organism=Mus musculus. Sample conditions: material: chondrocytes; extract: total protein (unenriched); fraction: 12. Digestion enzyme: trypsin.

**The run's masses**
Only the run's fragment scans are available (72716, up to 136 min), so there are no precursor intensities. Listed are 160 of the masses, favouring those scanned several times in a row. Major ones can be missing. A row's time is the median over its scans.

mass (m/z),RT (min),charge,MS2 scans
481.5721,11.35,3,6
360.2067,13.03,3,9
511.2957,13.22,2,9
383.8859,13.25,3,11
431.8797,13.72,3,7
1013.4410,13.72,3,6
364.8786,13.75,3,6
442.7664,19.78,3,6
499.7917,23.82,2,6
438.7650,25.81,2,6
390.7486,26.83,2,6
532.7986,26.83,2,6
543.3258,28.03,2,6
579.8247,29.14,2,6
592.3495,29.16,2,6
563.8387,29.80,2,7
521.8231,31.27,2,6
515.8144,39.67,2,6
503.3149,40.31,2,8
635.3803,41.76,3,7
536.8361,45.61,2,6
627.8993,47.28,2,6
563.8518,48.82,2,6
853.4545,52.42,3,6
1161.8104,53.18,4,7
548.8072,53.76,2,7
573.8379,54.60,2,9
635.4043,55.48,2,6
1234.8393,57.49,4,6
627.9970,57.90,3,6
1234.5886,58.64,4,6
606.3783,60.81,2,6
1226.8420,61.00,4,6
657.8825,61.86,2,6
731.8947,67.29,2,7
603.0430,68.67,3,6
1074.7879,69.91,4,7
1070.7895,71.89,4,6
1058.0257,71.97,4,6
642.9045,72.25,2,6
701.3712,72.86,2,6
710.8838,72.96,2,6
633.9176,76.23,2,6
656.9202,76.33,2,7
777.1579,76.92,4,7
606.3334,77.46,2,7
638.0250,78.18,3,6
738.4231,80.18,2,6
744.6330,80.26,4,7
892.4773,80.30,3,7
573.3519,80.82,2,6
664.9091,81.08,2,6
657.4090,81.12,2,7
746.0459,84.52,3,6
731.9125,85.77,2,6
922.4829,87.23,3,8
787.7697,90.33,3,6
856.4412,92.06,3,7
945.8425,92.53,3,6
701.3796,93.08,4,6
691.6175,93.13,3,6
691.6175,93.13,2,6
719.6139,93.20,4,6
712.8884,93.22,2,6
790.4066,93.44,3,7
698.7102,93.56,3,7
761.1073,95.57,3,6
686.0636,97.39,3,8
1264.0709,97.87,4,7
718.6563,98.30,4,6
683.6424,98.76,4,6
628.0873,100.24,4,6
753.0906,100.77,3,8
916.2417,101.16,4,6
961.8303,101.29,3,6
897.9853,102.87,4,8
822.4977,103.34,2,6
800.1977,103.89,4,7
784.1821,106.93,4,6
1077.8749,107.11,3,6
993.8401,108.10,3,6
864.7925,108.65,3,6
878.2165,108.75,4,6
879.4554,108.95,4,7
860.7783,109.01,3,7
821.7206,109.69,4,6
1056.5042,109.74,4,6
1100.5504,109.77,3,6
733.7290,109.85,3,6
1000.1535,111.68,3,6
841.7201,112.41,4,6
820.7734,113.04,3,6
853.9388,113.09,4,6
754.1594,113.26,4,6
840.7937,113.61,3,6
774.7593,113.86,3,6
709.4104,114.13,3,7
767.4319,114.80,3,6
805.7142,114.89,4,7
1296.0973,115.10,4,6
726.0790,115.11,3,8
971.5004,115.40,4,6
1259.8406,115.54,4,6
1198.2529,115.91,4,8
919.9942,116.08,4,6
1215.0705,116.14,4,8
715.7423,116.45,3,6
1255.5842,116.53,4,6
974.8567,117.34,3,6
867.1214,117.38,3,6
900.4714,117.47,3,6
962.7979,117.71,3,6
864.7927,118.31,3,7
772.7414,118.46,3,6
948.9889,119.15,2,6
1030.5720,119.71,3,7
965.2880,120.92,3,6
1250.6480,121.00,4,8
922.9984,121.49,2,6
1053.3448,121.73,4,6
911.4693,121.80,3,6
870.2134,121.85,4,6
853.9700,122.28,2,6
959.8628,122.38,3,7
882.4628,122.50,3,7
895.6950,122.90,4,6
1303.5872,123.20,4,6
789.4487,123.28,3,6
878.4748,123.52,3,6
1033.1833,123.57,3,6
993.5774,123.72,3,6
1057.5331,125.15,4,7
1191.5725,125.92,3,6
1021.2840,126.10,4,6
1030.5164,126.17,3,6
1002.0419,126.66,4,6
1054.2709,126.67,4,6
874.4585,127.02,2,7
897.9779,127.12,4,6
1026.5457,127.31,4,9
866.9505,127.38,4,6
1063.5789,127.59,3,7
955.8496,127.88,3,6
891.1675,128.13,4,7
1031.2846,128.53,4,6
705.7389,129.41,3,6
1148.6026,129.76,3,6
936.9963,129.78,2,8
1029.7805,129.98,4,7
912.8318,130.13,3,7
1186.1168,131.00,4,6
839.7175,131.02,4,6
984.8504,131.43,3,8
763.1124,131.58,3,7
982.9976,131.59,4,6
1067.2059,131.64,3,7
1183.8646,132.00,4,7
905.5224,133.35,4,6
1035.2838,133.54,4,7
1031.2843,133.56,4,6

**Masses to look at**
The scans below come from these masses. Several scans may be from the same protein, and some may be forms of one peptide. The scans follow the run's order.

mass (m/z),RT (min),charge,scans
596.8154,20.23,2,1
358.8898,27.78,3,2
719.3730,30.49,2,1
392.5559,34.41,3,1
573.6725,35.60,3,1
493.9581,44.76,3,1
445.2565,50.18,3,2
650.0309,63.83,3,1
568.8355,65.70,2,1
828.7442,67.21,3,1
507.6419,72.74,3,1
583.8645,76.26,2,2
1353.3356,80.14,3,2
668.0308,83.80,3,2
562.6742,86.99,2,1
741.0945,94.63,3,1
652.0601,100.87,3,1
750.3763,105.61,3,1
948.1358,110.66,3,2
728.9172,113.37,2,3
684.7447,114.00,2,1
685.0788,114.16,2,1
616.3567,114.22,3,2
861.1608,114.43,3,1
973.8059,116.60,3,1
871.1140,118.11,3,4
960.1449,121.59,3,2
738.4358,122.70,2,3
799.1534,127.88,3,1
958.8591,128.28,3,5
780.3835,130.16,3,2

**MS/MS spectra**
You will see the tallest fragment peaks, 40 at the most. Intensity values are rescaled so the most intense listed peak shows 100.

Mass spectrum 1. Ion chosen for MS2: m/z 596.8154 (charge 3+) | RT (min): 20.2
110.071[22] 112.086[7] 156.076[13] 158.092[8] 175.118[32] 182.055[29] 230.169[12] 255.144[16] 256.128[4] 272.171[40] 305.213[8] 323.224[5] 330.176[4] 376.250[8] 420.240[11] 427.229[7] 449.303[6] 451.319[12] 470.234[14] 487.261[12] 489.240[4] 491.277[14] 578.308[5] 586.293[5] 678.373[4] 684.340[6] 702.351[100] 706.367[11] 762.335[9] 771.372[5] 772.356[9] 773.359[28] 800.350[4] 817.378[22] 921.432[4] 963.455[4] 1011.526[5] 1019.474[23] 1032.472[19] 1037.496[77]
Candidate sequences: no confident match

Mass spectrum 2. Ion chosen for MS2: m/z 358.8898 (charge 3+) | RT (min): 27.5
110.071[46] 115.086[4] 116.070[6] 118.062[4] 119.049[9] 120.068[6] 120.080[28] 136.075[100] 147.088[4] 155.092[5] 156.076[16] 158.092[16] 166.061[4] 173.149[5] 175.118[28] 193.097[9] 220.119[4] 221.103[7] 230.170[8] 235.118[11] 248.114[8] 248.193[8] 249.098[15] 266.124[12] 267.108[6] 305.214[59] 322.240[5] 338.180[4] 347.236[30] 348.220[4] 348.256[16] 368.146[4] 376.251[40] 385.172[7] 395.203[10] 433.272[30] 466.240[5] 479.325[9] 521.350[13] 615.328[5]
Candidate sequences: no reliable match

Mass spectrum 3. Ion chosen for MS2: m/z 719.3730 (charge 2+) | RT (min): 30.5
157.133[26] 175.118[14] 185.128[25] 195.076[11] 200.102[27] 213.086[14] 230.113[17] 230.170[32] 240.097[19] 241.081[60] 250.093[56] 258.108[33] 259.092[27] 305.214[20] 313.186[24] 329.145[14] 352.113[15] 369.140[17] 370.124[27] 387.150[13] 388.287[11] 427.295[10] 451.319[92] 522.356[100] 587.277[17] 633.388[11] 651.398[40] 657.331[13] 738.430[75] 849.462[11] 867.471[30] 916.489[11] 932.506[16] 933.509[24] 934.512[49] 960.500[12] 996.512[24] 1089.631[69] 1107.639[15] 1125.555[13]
Candidate sequences:
* LAQEEESEAK(tmtpro) (prob. 99%)
What each peak is: 451.319: y1 +K(tmtpro); 522.356: y2 +A; 651.398: y3 +E; 738.430: y4 +S; 867.471: y5 +E; 996.512: y6 +E; 1125.555: y7 +E; 185.128: b2 +LA; 313.186: b3 +Q; 633.388: y3-H2O; 849.462: y5-H2O; 157.133: a2; 200.102: int AQ; 230.113: int QE-CO; 240.097: int QE-H2O; 241.081: int EE-H2O; 258.108: int QE; 259.092: int EE; 329.145: int AQE; 369.140: int QEE-H2O; 387.150: int QEE; 305.214: intact tag

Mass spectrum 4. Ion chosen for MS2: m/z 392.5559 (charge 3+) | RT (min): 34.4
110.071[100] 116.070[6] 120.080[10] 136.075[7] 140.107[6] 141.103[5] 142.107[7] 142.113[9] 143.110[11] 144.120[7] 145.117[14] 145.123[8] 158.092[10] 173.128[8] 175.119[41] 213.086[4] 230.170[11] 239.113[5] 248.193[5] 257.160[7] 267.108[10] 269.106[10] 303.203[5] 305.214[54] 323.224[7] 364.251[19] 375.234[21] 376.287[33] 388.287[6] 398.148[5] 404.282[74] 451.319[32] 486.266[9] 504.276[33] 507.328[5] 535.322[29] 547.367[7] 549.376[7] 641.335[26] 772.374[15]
Candidate sequences:
* (tmtpro)-VMHETVR (prob. 98%)
What each peak is: 175.119: y1 +R; 375.234: y3 +TV; 504.276: y4 +E; 641.335: y5 +H; 772.374: y6 +M; 404.282: b1 +(tmtpro)-V; 535.322: b2 +M; 158.092: y1-NH3; 257.160: y2-NH3; 486.266: y4-H2O; 376.287: a1; 507.328: a2; 239.113: int HE-CO; 267.108: int HE; 269.106: int MH; 398.148: int MHE; 110.071: immonium H; 305.214: intact tag

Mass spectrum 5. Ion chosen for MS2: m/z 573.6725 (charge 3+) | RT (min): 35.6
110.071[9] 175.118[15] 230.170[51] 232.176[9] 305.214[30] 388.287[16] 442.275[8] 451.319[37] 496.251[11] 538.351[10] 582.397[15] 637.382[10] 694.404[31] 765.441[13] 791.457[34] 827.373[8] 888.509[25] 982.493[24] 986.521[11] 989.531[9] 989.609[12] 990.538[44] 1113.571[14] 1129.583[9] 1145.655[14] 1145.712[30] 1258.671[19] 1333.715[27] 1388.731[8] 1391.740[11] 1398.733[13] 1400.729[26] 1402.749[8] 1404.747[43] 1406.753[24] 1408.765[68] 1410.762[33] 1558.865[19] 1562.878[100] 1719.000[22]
Candidate sequences:
* (tmtpro)-K(tmtpro)GC(cam)AGGEK(tmtpro) (prob. 90%)
What each peak is: 451.319: y1 +K(tmtpro); 637.382: y3 +GE; 694.404: y4 +G; 765.441: y5 +A; 982.493: y7 +GC(cam); 1719.000: p; 305.214: intact tag

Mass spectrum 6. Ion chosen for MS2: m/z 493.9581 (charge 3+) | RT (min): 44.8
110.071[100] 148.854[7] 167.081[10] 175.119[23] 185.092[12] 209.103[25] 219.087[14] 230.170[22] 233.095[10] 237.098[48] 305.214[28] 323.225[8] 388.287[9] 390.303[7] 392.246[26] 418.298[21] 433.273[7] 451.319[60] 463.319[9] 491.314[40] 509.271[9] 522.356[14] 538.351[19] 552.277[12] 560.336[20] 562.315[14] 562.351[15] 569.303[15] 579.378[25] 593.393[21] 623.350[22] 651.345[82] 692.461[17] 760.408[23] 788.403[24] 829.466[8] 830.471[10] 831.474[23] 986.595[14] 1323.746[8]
Candidate sequences:
* (tmtpro)-SVC(cam)HLQK(tmtpro) (prob. 99%)
What each peak is: 451.319: y1 +K(tmtpro); 579.378: y2 +Q; 692.461: y3 +L; 392.246: b1 +(tmtpro)-S; 491.314: b2 +V; 651.345: b3 +C(cam); 788.403: b4 +H; 562.351: y2-NH3; 463.319: a2; 623.350: a3; 760.408: a4; 110.071: immonium H; 305.214: intact tag

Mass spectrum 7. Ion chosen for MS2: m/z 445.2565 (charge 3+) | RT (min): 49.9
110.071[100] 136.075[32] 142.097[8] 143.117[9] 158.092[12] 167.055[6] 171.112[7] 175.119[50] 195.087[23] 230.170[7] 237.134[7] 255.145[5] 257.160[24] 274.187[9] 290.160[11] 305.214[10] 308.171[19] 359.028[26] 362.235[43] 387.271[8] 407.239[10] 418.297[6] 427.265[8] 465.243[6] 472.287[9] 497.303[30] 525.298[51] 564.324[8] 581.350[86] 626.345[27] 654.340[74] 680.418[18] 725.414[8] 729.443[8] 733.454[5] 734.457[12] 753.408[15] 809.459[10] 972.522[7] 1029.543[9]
Candidate sequences:
* (tmtpro)-GYEVHGIVR (prob. 99%)
What each peak is: 175.119: y1 +R; 274.187: y2 +V; 387.271: y3 +I; 581.350: y5 +HG; 680.418: y6 +V; 809.459: y7 +E; 972.522: y8 +Y; 362.235: b1 +(tmtpro)-G; 525.298: b2 +Y; 654.340: b3 +E; 753.408: b4 +V; 158.092: y1-NH3; 257.160: y2-NH3; 427.265: y4-NH3; 564.324: y5-NH3; 465.243: b6-H2O 2+; 497.303: a2; 626.345: a3; 725.414: a4; 143.117: int GI-CO; 171.112: int GI; 195.087: int HG; 237.134: int VH; 308.171: int HGI; 407.239: int VHGI; 110.071: immonium H; 136.075: immonium Y; 305.214: intact tag

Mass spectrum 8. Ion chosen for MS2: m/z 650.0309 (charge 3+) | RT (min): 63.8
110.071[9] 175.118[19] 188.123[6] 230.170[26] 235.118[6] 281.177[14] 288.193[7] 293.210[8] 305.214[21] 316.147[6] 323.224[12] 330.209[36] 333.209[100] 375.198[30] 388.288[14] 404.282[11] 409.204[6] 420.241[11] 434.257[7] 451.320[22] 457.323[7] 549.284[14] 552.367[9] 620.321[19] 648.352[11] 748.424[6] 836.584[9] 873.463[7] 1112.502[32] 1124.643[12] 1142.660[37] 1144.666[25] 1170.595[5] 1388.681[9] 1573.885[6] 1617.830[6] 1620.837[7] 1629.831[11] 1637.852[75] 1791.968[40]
Candidate sequences:
* (tmtpro)-VK(tmtpro)PYTNFDAER (prob. 55%)
What each peak is: 175.118: y1 +R; 375.198: y3 +AE; 1112.502: y9; 404.282: b1 +(tmtpro)-V; 836.584: b2 +K(tmtpro); 1573.885: b8; 305.214: intact tag

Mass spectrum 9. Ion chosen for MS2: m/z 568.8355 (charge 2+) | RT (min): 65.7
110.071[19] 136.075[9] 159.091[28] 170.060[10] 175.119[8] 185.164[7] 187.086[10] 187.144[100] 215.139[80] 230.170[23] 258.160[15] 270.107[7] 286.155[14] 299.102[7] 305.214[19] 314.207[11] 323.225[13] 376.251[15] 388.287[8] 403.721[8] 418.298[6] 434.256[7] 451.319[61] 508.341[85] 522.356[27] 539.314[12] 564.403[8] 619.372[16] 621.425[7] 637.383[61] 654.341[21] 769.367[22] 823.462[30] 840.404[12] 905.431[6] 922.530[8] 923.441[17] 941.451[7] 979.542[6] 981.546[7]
Candidate sequences:
* TIVWEGK(tmtpro) (prob. 98%)
What each peak is: 451.319: y1 +K(tmtpro); 508.341: y2 +G; 637.383: y3 +E; 823.462: y4 +W; 922.530: y5 +V; 215.139: b2 +TI; 314.207: b3 +V; 619.372: y3-H2O; 403.721: y4-NH3 2+; 187.144: a2; 258.160: int VW-CO; 286.155: int VW; 159.091: immonium W; 305.214: intact tag

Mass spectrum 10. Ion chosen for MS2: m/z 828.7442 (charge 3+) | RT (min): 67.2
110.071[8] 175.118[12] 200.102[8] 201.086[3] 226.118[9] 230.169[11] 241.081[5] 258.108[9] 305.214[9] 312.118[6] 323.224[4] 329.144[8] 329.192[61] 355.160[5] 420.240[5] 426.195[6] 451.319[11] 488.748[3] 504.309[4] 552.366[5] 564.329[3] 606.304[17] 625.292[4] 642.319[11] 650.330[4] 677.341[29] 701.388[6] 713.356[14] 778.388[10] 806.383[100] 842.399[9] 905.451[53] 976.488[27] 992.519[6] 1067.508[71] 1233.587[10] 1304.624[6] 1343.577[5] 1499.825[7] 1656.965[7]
Candidate sequences:
* (tmtpro)-DGEAEVAQEAIPQEAPTDGPR (prob. 99%)
What each peak is: 175.118: y1 +R; 329.192: y3 +GP; 642.319: y6 +PTD; 713.356: y7 +A; 842.399: y8 +E; 1067.508: y10 +PQ; 420.240: b1 +(tmtpro)-D; 606.304: b3 +GE; 677.341: b4 +A; 806.383: b5 +E; 905.451: b6 +V; 976.488: b7 +A; 1233.587: b9 +QE; 1304.624: b10 +A; 625.292: y6-NH3; 778.388: a5; 200.102: int AQ; 201.086: int EA; 226.118: int PQ; 258.108: int QE; 329.144: int AQE; 355.160: int PQE; 426.195: int PQEA; 305.214: intact tag

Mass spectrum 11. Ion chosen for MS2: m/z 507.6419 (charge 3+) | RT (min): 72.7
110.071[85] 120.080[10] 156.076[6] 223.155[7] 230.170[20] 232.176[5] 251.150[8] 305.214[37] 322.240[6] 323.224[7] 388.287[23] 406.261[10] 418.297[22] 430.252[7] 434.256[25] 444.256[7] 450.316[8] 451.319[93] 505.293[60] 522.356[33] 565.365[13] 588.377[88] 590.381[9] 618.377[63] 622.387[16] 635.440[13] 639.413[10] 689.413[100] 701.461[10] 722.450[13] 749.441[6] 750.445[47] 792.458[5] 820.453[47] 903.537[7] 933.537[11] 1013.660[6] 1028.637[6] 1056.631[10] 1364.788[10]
Candidate sequences:
* (tmtpro)-EAIAMLHK(tmtpro) (prob. 99%)
What each peak is: 451.319: y1 +K(tmtpro); 588.377: y2 +H; 701.461: y3 +L; 903.537: y5 +AM; 434.256: b1 +(tmtpro)-E; 505.293: b2 +A; 618.377: b3 +I; 689.413: b4 +A; 820.453: b5 +M; 933.537: b6 +L; 406.261: a1; 590.381: a3; 792.458: a5; 223.155: int LH-CO; 251.150: int LH; 110.071: immonium H; 305.214: intact tag

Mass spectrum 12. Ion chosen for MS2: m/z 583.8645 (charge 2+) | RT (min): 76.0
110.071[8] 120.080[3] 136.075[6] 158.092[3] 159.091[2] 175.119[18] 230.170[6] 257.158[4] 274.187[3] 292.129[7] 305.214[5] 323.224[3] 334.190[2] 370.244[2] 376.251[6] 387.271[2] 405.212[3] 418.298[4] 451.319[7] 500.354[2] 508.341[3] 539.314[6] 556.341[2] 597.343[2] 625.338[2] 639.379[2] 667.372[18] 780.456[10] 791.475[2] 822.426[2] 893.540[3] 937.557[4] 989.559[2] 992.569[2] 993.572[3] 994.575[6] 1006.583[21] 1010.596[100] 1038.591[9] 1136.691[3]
Candidate sequences:
* (tmtpro)-AYQILVR (prob. 99%)
What each peak is: 175.119: y1 +R; 274.187: y2 +V; 387.271: y3 +L; 500.354: y4 +I; 791.475: y6 +YQ; 376.251: b1 +(tmtpro)-A; 539.314: b2 +Y; 667.372: b3 +Q; 780.456: b4 +I; 893.540: b5 +L; 158.092: y1-NH3; 257.158: y2-NH3; 370.244: y3-NH3; 639.379: a3; 405.212: int YQI; 136.075: immonium Y; 305.214: intact tag

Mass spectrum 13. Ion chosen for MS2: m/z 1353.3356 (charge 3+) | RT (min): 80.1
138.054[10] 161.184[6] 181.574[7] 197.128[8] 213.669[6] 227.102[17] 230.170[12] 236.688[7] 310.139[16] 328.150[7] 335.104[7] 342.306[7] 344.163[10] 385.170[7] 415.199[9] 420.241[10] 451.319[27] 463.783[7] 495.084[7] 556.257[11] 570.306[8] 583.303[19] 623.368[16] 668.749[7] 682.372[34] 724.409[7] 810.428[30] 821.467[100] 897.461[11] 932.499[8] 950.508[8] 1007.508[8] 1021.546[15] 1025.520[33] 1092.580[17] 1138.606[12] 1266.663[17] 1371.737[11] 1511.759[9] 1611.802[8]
Candidate sequences:
* (tmtpro)-DYVQSQLQGSEAAPETVEPSEAPVM(ox)AAEPTGDK(tmtpro) as its M+2 isotope (prob. 35%)
* (tmtpro)-DYVQSQLQGSEAAPETVEP(ox)SEAPVMAAEPTGDK(tmtpro) as its M+2 isotope (prob. 20%)
* (tmtpro)-DYVQSQLQGSEAAPETVEPSEAP(ox)VMAAEPTGDK(tmtpro) as its M+2 isotope (prob. 20%)
* (tmtpro)-DYVQSQLQGSEAAP(ox)ETVEPSEAPVMAAEPTGDK(tmtpro) as its M+2 isotope (prob. 15%)
Positional isomers that this scan does not fully resolve.
What each peak is for the leading candidate: 451.319: y1 +K(tmtpro); 623.368: y3 +GD; 724.409: y4 +T; 821.467: y5 +P; 950.508: y6 +E; 1021.546: y7 +A; 1092.580: y8 +A; 420.241: b1 +(tmtpro)-D; 583.303: b2 +Y; 682.372: b3 +V; 810.428: b4 +Q; 897.461: b5 +S; 1025.520: b6 +Q; 1138.606: b7 +L; 1266.663: b8 +Q; 932.499: y6-H2O; 1371.737: y11-CH4SO; 1007.508: b6-H2O; 197.128: int PV; 227.102: int PE; 310.139: int PET-H2O; 328.150: int PET; 344.163: int PVM(ox); 385.170: int PSEA; 415.199: int APVM(ox); 556.257: int PETVE

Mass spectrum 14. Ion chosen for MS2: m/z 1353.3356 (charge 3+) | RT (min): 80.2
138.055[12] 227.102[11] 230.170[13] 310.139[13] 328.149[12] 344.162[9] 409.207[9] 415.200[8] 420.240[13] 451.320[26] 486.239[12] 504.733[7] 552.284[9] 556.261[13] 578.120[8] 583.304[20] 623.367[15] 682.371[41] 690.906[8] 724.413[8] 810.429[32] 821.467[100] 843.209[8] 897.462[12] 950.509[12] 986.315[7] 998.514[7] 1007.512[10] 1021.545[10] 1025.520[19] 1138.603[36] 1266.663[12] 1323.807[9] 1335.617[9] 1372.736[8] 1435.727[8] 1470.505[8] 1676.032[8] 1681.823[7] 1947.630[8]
Candidate sequences:
* (tmtpro)-DYVQSQLQGSEAAPETVEPSEAPVM(ox)AAEPTGDK(tmtpro) as its M+2 isotope (prob. 75%)
* (tmtpro)-DYVQSQLQGSEAAPETVEPSEAP(ox)VMAAEPTGDK(tmtpro) as its M+2 isotope (prob. 15%)
Positional isomers that this scan does not fully resolve.
What each peak is for the leading candidate: 451.320: y1 +K(tmtpro); 623.367: y3 +GD; 724.413: y4 +T; 821.467: y5 +P; 950.509: y6 +E; 1021.545: y7 +A; 1435.727: y11; 420.240: b1 +(tmtpro)-D; 583.304: b2 +Y; 682.371: b3 +V; 810.429: b4 +Q; 897.462: b5 +S; 1025.520: b6 +Q; 1138.603: b7 +L; 1266.663: b8 +Q; 1681.823: b13; 1007.512: b6-H2O; 227.102: int PE; 310.139: int PET-H2O; 328.149: int PET; 344.162: int PVM(ox); 415.200: int APVM(ox); 486.239: int PVM(ox)AA; 556.261: int PETVE

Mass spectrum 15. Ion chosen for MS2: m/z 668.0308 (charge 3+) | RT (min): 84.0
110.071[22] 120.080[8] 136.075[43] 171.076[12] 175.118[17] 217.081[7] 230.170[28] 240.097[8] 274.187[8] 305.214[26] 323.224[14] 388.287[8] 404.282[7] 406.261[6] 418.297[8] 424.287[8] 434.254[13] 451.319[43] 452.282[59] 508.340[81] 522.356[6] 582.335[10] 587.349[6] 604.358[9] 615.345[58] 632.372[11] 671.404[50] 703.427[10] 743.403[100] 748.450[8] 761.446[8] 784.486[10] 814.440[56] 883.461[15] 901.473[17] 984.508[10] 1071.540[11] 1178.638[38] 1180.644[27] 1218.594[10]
Candidate sequences:
* (tmtpro)-FYQASTSELYGK(tmtpro) (prob. 99%)
What each peak is: 451.319: y1 +K(tmtpro); 508.340: y2 +G; 671.404: y3 +Y; 784.486: y4 +L; 452.282: b1 +(tmtpro)-F; 615.345: b2 +Y; 743.403: b3 +Q; 814.440: b4 +A; 901.473: b5 +S; 1218.594: b8 +TSE; 883.461: b5-H2O; 984.508: b6-H2O; 1071.540: b7-H2O; 424.287: a1; 587.349: a2; 217.081: int SE; 120.080: immonium F; 136.075: immonium Y; 305.214: intact tag

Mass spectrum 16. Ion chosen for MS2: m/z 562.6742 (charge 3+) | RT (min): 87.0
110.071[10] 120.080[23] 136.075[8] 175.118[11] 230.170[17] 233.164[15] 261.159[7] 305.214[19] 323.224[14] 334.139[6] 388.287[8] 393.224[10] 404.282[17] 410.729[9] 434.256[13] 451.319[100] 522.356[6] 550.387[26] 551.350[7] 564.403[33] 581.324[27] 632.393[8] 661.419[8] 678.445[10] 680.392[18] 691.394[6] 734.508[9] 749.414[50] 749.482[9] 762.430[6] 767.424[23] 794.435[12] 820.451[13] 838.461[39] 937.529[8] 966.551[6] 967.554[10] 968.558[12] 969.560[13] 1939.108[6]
Candidate sequences:
* (tmtpro)-EFVSAVAQVK(tmtpro) (prob. 99%)
What each peak is: 451.319: y1 +K(tmtpro); 550.387: y2 +V; 678.445: y3 +Q; 749.482: y4 +A; 434.256: b1 +(tmtpro)-E; 581.324: b2 +F; 680.392: b3 +V; 767.424: b4 +S; 838.461: b5 +A; 937.529: b6 +V; 661.419: y3-NH3; 749.414: b4-H2O; 820.451: b5-H2O; 120.080: immonium F; 305.214: intact tag

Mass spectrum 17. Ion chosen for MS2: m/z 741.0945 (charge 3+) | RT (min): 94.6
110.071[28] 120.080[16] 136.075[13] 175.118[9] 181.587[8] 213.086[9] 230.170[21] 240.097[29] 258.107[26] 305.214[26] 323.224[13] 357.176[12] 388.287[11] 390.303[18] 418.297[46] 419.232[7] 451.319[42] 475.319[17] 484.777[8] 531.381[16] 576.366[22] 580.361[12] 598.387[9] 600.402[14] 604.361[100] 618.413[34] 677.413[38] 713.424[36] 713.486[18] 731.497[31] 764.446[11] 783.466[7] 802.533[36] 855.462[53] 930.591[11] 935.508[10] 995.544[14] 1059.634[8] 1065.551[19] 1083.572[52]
Candidate sequences:
* (tmtpro)-ILSLAQEQVGNSPEK(tmtpro) (prob. 99%)
What each peak is: 451.319: y1 +K(tmtpro); 580.361: y2 +E; 677.413: y3 +P; 764.446: y4 +S; 935.508: y6 +GN; 418.297: b1 +(tmtpro)-I; 531.381: b2 +L; 618.413: b3 +S; 731.497: b4 +L; 802.533: b5 +A; 930.591: b6 +Q; 1059.634: b7 +E; 600.402: b3-H2O; 713.486: b4-H2O; 390.303: a1; 357.176: int EQV; 305.214: intact tag

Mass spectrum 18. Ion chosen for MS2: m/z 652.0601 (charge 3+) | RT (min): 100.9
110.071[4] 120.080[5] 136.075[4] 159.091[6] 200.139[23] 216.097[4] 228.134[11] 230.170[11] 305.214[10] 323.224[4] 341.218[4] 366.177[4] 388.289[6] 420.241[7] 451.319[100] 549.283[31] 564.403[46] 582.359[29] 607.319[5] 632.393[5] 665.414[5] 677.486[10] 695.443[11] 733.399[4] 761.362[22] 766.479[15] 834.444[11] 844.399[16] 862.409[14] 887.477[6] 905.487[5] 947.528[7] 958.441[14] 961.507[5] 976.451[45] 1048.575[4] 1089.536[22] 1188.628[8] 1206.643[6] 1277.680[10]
Candidate sequences:
* NILQLHDLTTGALLK(tmtpro) (prob. 99%)
What each peak is: 451.319: y1 +K(tmtpro); 564.403: y2 +L; 677.486: y3 +L; 228.134: b2 +NI; 341.218: b3 +L; 582.359: b5 +QL; 834.444: b7 +HD; 947.528: b8 +L; 1048.575: b9 +T; 1206.643: b11 +TG; 1277.680: b12 +A; 1188.628: b11-H2O; 200.139: a2; 366.177: int LHD; 110.071: immonium H; 305.214: intact tag

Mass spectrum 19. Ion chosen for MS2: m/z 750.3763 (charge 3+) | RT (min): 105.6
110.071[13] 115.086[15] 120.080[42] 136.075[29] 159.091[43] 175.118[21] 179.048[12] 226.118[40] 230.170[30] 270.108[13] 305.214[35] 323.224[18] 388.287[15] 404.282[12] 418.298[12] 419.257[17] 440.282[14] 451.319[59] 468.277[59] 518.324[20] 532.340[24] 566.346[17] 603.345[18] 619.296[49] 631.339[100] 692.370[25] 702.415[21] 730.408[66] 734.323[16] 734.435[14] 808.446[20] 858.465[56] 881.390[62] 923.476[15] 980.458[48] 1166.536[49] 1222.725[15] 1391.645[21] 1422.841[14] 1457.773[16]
Candidate sequences:
* (tmtpro)-YYVQPQWVFDC(cam)VNAR (prob. 99%)
What each peak is: 175.118: y1 +R; 619.296: y5; 734.323: y6 +D; 881.390: y7 +F; 980.458: y8 +V; 1166.536: y9 +W; 1391.645: y11 +PQ; 468.277: b1 +(tmtpro)-Y; 631.339: b2 +Y; 730.408: b3 +V; 858.465: b4 +Q; 440.282: a1; 603.345: a2; 702.415: a3; 226.118: int QP; 120.080: immonium F; 136.075: immonium Y; 159.091: immonium W; 305.214: intact tag

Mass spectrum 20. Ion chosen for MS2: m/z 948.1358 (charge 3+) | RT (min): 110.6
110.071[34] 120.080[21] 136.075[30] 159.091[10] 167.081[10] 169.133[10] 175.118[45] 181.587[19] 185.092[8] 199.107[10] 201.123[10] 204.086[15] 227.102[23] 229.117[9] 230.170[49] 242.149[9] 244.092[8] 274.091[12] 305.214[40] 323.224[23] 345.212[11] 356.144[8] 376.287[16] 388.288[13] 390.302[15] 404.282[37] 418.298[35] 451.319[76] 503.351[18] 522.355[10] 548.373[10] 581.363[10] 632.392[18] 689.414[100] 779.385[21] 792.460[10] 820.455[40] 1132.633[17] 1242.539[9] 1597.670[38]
Candidate sequences:
* (tmtpro)-VVEGMQLALPEESSSSDSMWLSR (prob. 90%)
What each peak is: 175.118: y1 +R; 779.385: y6; 1242.539: y11; 1597.670: y14 +PEE; 404.282: b1 +(tmtpro)-V; 503.351: b2 +V; 632.392: b3 +E; 689.414: b4 +G; 820.455: b5 +M; 1132.633: b8 +QLA; 376.287: a1; 792.460: a5; 199.107: int PE-CO; 201.123: int LS; 227.102: int PE; 229.117: int VE; 242.149: int QL; 356.144: int PEE; 159.091: immonium W; 305.214: intact tag

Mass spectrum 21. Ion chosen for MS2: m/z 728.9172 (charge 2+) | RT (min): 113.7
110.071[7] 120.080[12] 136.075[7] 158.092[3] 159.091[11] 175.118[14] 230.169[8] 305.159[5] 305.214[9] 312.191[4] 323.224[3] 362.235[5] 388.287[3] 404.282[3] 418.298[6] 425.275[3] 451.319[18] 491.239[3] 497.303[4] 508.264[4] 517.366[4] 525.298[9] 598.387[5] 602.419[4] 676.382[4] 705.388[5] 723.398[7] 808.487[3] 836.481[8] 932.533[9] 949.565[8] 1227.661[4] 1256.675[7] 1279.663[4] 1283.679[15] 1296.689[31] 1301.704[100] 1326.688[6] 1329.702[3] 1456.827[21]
Candidate sequences:
* (tmtpro)-GYPTLLWFR (prob. 99%)
What each peak is: 175.118: y1 +R; 508.264: y3 +WF; 932.533: y7; 362.235: b1 +(tmtpro)-G; 525.298: b2 +Y; 723.398: b4 +PT; 836.481: b5 +L; 949.565: b6 +L; 158.092: y1-NH3; 305.159: y2-NH3; 491.239: y3-NH3; 705.388: b4-H2O; 497.303: a2; 808.487: a5; 1456.827: p; 312.191: int PTL; 425.275: int PTLL; 120.080: immonium F; 136.075: immonium Y; 159.091: immonium W; 305.214: intact tag

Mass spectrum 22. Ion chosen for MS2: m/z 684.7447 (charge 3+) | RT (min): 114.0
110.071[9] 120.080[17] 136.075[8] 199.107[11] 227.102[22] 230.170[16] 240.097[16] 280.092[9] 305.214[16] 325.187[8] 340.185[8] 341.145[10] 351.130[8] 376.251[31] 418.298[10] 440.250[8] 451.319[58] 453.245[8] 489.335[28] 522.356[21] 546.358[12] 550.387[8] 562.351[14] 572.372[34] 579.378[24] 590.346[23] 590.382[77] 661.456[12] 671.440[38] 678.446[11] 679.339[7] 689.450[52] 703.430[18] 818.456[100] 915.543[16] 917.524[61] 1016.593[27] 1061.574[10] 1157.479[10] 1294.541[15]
Candidate sequences:
* (tmtpro)-ADVLDVVVASTVQK(tmtpro) (prob. 99%)
What each peak is: 451.319: y1 +K(tmtpro); 579.378: y2 +Q; 678.446: y3 +V; 376.251: b1 +(tmtpro)-A; 590.346: b3 +DV; 703.430: b4 +L; 818.456: b5 +D; 917.524: b6 +V; 1016.593: b7 +V; 562.351: a3; 305.214: intact tag

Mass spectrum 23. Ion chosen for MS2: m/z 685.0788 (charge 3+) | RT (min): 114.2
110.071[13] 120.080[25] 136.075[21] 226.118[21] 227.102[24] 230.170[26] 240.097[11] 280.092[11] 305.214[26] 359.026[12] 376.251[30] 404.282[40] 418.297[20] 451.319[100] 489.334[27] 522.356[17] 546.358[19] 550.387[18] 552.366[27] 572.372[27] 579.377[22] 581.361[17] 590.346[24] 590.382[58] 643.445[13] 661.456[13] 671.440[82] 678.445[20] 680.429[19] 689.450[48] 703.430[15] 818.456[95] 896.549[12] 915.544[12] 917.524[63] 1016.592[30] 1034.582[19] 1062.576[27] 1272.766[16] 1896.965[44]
Candidate sequences:
* (tmtpro)-ADVLDVVVASTVQK(tmtpro) as its M+1 isotope (prob. 99%)
What each peak is: 451.319: y1 +K(tmtpro); 579.377: y2 +Q; 678.445: y3 +V; 376.251: b1 +(tmtpro)-A; 590.346: b3 +DV; 703.430: b4 +L; 818.456: b5 +D; 917.524: b6 +V; 1016.592: b7 +V; 305.214: intact tag

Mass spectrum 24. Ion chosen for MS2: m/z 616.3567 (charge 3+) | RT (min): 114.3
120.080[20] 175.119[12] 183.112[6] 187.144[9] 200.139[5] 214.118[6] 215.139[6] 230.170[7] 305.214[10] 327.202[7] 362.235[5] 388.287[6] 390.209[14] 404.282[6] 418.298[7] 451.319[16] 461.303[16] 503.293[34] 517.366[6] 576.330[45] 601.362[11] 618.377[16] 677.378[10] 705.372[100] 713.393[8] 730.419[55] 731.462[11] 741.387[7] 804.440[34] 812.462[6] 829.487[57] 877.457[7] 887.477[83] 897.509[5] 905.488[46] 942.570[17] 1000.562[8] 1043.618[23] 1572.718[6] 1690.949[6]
Candidate sequences:
* (tmtpro)-GVDEVTIVNILTNR (prob. 99%)
What each peak is: 175.119: y1 +R; 390.209: y3 +TN; 503.293: y4 +L; 730.419: y6 +NI; 829.487: y7 +V; 942.570: y8 +I; 1043.618: y9 +T; 362.235: b1 +(tmtpro)-G; 461.303: b2 +V; 576.330: b3 +D; 705.372: b4 +E; 804.440: b5 +V; 905.488: b6 +T; 713.393: y6-NH3; 812.462: y7-NH3; 887.477: b6-H2O; 1000.562: b7-H2O; 677.378: a4; 187.144: int TI-CO; 214.118: int VN; 215.139: int TI; 327.202: int IVN; 305.214: intact tag

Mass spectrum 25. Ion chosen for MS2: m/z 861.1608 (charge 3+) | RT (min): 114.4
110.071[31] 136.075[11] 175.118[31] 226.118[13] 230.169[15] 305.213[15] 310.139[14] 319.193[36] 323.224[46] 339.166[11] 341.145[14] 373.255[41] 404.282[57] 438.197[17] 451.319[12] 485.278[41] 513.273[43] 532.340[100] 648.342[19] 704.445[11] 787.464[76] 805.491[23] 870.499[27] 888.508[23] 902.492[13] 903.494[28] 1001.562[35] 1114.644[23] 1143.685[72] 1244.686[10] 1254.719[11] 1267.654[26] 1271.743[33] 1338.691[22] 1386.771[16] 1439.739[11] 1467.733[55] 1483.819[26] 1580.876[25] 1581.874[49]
Candidate sequences:
* (tmtpro)-VQPSATLPPDQPQITGLVLFR (prob. 99%)
What each peak is: 175.118: y1 +R; 704.445: y6; 805.491: y7 +T; 1143.685: y10 +PQI; 1271.743: y11 +Q; 1386.771: y12 +D; 1483.819: y13 +P; 1580.876: y14 +P; 404.282: b1 +(tmtpro)-V; 532.340: b2 +Q; 787.464: b5 +PSA; 888.508: b6 +T; 1254.719: y11-NH3; 870.499: b6-H2O; 226.118: int QP; 310.139: int PPD; 341.145: int PDQ; 438.197: int PPDQ; 305.213: intact tag

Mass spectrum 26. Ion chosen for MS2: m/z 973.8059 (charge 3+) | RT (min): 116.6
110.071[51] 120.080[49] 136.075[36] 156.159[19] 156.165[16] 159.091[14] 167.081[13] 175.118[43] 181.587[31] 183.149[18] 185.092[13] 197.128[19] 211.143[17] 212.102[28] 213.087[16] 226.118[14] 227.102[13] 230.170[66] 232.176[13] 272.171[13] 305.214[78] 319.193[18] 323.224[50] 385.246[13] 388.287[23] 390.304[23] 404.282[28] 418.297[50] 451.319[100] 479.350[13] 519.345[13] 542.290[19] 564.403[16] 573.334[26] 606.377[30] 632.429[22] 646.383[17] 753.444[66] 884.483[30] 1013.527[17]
Candidate sequences:
* (tmtpro)-LTSFMEEAQNSTNSEEMLGEIVR (prob. 90%)
What each peak is: 175.118: y1 +R; 573.334: y5; 418.297: b1 +(tmtpro)-L; 519.345: b2 +T; 606.377: b3 +S; 753.444: b4 +F; 884.483: b5 +M; 1013.527: b6 +E; 390.304: a1; 120.080: immonium F; 305.214: intact tag

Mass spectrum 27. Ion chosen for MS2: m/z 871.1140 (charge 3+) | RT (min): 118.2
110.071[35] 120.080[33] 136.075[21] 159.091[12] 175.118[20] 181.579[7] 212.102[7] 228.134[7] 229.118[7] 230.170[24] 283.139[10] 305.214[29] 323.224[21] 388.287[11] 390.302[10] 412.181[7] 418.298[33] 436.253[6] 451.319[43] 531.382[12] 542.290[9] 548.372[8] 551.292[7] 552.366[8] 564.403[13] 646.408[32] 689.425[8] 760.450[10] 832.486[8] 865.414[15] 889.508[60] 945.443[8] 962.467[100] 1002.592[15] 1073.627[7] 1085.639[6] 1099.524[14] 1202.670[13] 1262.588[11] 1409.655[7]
Candidate sequences:
* (tmtpro)-LIDWGLAEFYHPGQEYNVR (prob. 99%)
What each peak is: 175.118: y1 +R; 551.292: y4 +YNV; 865.414: y7 +GQE; 962.467: y8 +P; 1099.524: y9 +H; 1262.588: y10 +Y; 1409.655: y11 +F; 418.298: b1 +(tmtpro)-L; 531.382: b2 +I; 646.408: b3 +D; 832.486: b4 +W; 889.508: b5 +G; 1002.592: b6 +L; 1073.627: b7 +A; 1202.670: b8 +E; 945.443: y8-NH3; 390.302: a1; 229.118: int ID; 283.139: int PGQ; 412.181: int PGQE; 110.071: immonium H; 120.080: immonium F; 136.075: immonium Y; 159.091: immonium W; 305.214: intact tag

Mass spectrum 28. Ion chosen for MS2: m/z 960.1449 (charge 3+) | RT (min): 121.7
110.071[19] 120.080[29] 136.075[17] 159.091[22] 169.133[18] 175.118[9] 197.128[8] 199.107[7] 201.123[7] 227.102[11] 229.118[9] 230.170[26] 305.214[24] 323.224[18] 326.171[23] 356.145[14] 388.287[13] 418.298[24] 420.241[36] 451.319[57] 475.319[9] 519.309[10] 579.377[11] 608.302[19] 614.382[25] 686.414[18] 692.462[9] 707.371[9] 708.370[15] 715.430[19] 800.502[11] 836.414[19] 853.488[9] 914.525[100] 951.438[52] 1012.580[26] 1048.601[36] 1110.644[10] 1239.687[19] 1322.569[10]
Candidate sequences:
* (tmtpro)-N(deam)GMVEDWDSFQAILDHTYK(tmtpro) (prob. 90%)
What each peak is: 451.319: y1 +K(tmtpro); 614.382: y2 +Y; 715.430: y3 +T; 420.241: b1 +(tmtpro)-N(deam); 608.302: b3 +GM; 707.371: b4 +V; 836.414: b5 +E; 951.438: b6 +D; 201.123: int VE-CO; 229.118: int VE; 110.071: immonium H; 120.080: immonium F; 136.075: immonium Y; 159.091: immonium W; 305.214: intact tag

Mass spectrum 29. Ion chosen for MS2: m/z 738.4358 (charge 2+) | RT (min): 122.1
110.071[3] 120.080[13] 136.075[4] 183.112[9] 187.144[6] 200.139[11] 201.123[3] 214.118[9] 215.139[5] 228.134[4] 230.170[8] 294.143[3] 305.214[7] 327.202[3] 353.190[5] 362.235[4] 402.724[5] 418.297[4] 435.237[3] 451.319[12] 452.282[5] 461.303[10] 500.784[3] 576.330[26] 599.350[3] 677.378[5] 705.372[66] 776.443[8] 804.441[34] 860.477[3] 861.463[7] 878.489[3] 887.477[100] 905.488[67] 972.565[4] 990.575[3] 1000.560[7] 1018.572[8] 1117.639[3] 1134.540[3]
Against scan 24, this peptide measures about 371.19 Da lighter. The peaks in common include scan 24's b1, b2, b3, b4, b5 and b6.
Candidate sequences:
* (tmtpro)-GVDEVTIVNIL (prob. 99%)
What each peak is: 362.235: b1 +(tmtpro)-G; 461.303: b2 +V; 576.330: b3 +D; 705.372: b4 +E; 804.441: b5 +V; 905.488: b6 +T; 1018.572: b7 +I; 1117.639: b8 +V; 887.477: b6-H2O; 1000.560: b7-H2O; 677.378: a4; 776.443: a5; 990.575: a7; 183.112: int VT-H2O; 187.144: int TI-CO; 200.139: int NI-CO; 201.123: int VT; 214.118: int VN; 215.139: int TI; 228.134: int NI; 327.202: int IVN; 305.214: intact tag

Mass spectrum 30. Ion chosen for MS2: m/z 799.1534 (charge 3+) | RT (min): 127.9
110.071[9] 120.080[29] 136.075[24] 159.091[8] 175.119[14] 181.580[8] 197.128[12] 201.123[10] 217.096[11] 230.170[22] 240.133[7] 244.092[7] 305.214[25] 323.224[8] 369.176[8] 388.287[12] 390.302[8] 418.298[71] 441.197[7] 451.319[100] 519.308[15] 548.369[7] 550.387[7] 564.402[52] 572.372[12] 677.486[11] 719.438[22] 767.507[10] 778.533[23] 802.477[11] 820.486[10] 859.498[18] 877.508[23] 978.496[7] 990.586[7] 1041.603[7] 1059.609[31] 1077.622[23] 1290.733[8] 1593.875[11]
Candidate sequences:
* (tmtpro)-LPGFTGLSIADQITLLK(tmtpro) (prob. 99%)
What each peak is: 451.319: y1 +K(tmtpro); 564.402: y2 +L; 677.486: y3 +L; 778.533: y4 +T; 418.298: b1 +(tmtpro)-L; 572.372: b3 +PG; 719.438: b4 +F; 820.486: b5 +T; 877.508: b6 +G; 990.586: b7 +L; 1077.622: b8 +S; 802.477: b5-H2O; 859.498: b6-H2O; 1059.609: b8-H2O; 390.302: a1; 201.123: int LS; 244.092: int DQ; 120.080: immonium F; 305.214: intact tag

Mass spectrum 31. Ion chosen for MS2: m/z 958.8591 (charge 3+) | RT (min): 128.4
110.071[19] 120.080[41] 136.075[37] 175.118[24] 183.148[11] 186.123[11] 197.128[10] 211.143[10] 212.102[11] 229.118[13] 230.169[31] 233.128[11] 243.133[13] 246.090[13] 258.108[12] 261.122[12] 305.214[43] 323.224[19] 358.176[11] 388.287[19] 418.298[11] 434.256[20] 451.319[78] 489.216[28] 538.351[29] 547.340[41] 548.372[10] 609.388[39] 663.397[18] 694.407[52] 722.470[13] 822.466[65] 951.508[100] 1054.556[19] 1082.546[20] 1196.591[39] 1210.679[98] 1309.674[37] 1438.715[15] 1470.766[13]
Candidate sequences:
* (tmtpro)-ELFQEMNIELIPPYMIASK(tmtpro) (prob. 99%)
What each peak is: 451.319: y1 +K(tmtpro); 538.351: y2 +S; 609.388: y3 +A; 722.470: y4 +I; 1210.679: y8; 434.256: b1 +(tmtpro)-E; 547.340: b2 +L; 694.407: b3 +F; 822.466: b4 +Q; 951.508: b5 +E; 1082.546: b6 +M; 1196.591: b7 +N; 1309.674: b8 +I; 1438.715: b9 +E; 1054.556: a6; 183.148: int IP-CO; 211.143: int IP; 233.128: int PY-CO; 243.133: int IE; 246.090: int MN; 258.108: int QE; 261.122: int PY; 358.176: int PPY; 489.216: int PPYM; 120.080: immonium F; 136.075: immonium Y; 305.214: intact tag

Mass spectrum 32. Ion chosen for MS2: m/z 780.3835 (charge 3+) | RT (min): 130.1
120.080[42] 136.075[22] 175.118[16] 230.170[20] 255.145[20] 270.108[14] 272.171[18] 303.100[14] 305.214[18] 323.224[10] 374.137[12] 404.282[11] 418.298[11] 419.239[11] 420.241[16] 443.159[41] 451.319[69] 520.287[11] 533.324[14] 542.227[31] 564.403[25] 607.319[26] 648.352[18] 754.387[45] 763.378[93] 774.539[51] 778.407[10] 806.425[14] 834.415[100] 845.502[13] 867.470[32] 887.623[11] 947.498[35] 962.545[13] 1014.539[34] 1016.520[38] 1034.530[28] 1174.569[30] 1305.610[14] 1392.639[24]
Candidate sequences:
* (tmtpro)-DLDDALSMC(cam)FLFSTFPR (prob. 99%)
What each peak is: 175.118: y1 +R; 272.171: y2 +P; 419.239: y3 +F; 520.287: y4 +T; 607.319: y5 +S; 754.387: y6 +F; 867.470: y7 +L; 1014.539: y8 +F; 1174.569: y9 +C(cam); 1305.610: y10 +M; 1392.639: y11 +S; 420.241: b1 +(tmtpro)-D; 533.324: b2 +L; 648.352: b3 +D; 763.378: b4 +D; 834.415: b5 +A; 947.498: b6 +L; 1034.530: b7 +S; 255.145: y2-NH3; 1016.520: b7-H2O; 806.425: a5; 120.080: immonium F; 305.214: intact tag

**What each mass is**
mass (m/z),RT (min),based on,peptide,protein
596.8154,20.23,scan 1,not assigned,-
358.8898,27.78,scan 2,not assigned,-
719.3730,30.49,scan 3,LAQEEESEAK(tmtpro),Pes1
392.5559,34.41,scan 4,(tmtpro)-VMHETVR,Hk2
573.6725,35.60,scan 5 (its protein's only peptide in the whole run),(tmtpro)-K(tmtpro)GC(cam)AGGEK(tmtpro),Hspa2 (rests on one peptide)
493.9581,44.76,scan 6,(tmtpro)-SVC(cam)HLQK(tmtpro),Anxa2
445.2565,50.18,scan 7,(tmtpro)-GYEVHGIVR,Gmds
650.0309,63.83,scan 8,(tmtpro)-VK(tmtpro)PYTNFDAER (uncertain),"Anxa2, if the peptide is right"
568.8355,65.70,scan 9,TIVWEGK(tmtpro),Gmds
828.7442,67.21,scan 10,(tmtpro)-DGEAEVAQEAIPQEAPTDGPR,Ehbp1l1
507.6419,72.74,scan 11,(tmtpro)-EAIAMLHK(tmtpro),Stag2
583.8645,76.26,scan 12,(tmtpro)-AYQILVR,Hk2
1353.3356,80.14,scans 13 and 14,(tmtpro)-DYVQSQLQGSEAAPETVEPSEAPVM(ox)AAEPTGDK(tmtpro) as its M+2 isotope (site uncertain),Txndc5
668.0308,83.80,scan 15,(tmtpro)-FYQASTSELYGK(tmtpro),Gmds
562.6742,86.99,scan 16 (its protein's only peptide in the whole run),(tmtpro)-EFVSAVAQVK(tmtpro),Fryl (rests on one peptide)
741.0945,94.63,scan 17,(tmtpro)-ILSLAQEQVGNSPEK(tmtpro),C4b (or a close relative)
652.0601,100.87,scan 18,NILQLHDLTTGALLK(tmtpro),Prep
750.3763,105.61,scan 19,(tmtpro)-YYVQPQWVFDC(cam)VNAR,Pes1
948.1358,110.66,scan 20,(tmtpro)-VVEGMQLALPEESSSSDSMWLSR,Stag2
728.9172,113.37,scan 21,(tmtpro)-GYPTLLWFR,Txndc5
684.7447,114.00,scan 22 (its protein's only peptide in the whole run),(tmtpro)-ADVLDVVVASTVQK(tmtpro),Kdm5b (rests on one peptide)
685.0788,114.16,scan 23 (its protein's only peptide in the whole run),(tmtpro)-ADVLDVVVASTVQK(tmtpro) as its M+1 isotope,Kdm5b (rests on one peptide)
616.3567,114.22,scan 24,(tmtpro)-GVDEVTIVNILTNR,Anxa2
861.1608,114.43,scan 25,(tmtpro)-VQPSATLPPDQPQITGLVLFR,Sod3
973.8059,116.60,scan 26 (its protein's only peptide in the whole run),(tmtpro)-LTSFMEEAQNSTNSEEMLGEIVR,Ctif (rests on one peptide)
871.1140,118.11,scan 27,(tmtpro)-LIDWGLAEFYHPGQEYNVR,Csnk2a1
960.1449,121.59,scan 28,(tmtpro)-N(deam)GMVEDWDSFQAILDHTYK(tmtpro),Actl6a
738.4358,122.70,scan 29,(tmtpro)-GVDEVTIVNIL,Anxa2
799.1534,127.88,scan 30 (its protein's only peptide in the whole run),(tmtpro)-LPGFTGLSIADQITLLK(tmtpro),Rarg (rests on one peptide)
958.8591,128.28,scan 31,(tmtpro)-ELFQEMNIELIPPYMIASK(tmtpro),Actl6a
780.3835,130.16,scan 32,(tmtpro)-DLDDALSMC(cam)FLFSTFPR,Pes1

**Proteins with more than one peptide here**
- Scans 3, 19 and 32: 3 peptides of Pescadillo homolog (Pes1, Q9EQ61). These scans cover residues 133-149, 390-404 and 520-529 of its 584 residues.
- Scans 4 and 12: 2 peptides of Hexokinase-2 (Hk2, O08528). These scans cover residues 352-358 and 874-880 of its 917 residues.
- Scans 6, 24 and 29: 3 peptides of Annexin A2 (Anxa2, P07356). These scans cover residues 50-63 and 221-227 of its 339 residues. Scan 8 may belong here too.
- Scans 7, 9 and 15: 3 peptides of GDP-mannose 4,6 dehydratase (Gmds, Q8K0C9). These scans cover residues 47-55, 150-161 and 295-301 of its 372 residues.
- Scans 11 and 20: 2 peptides of Cohesin subunit SA-2 (Stag2, O35638). These scans cover residues 968-975 and 1084-1106 of its 1231 residues.
- Scans 13, 14 and 21: 2 peptides of Thioredoxin domain-containing protein 5 (Txndc5, Q91W90). These scans cover residues 247-255 and 274-306 of its 417 residues.
- Scans 28 and 31: 2 peptides of Actin-like protein 6A (Actl6a, Q9Z2N8). These scans cover residues 90-108 and 208-226 of its 429 residues.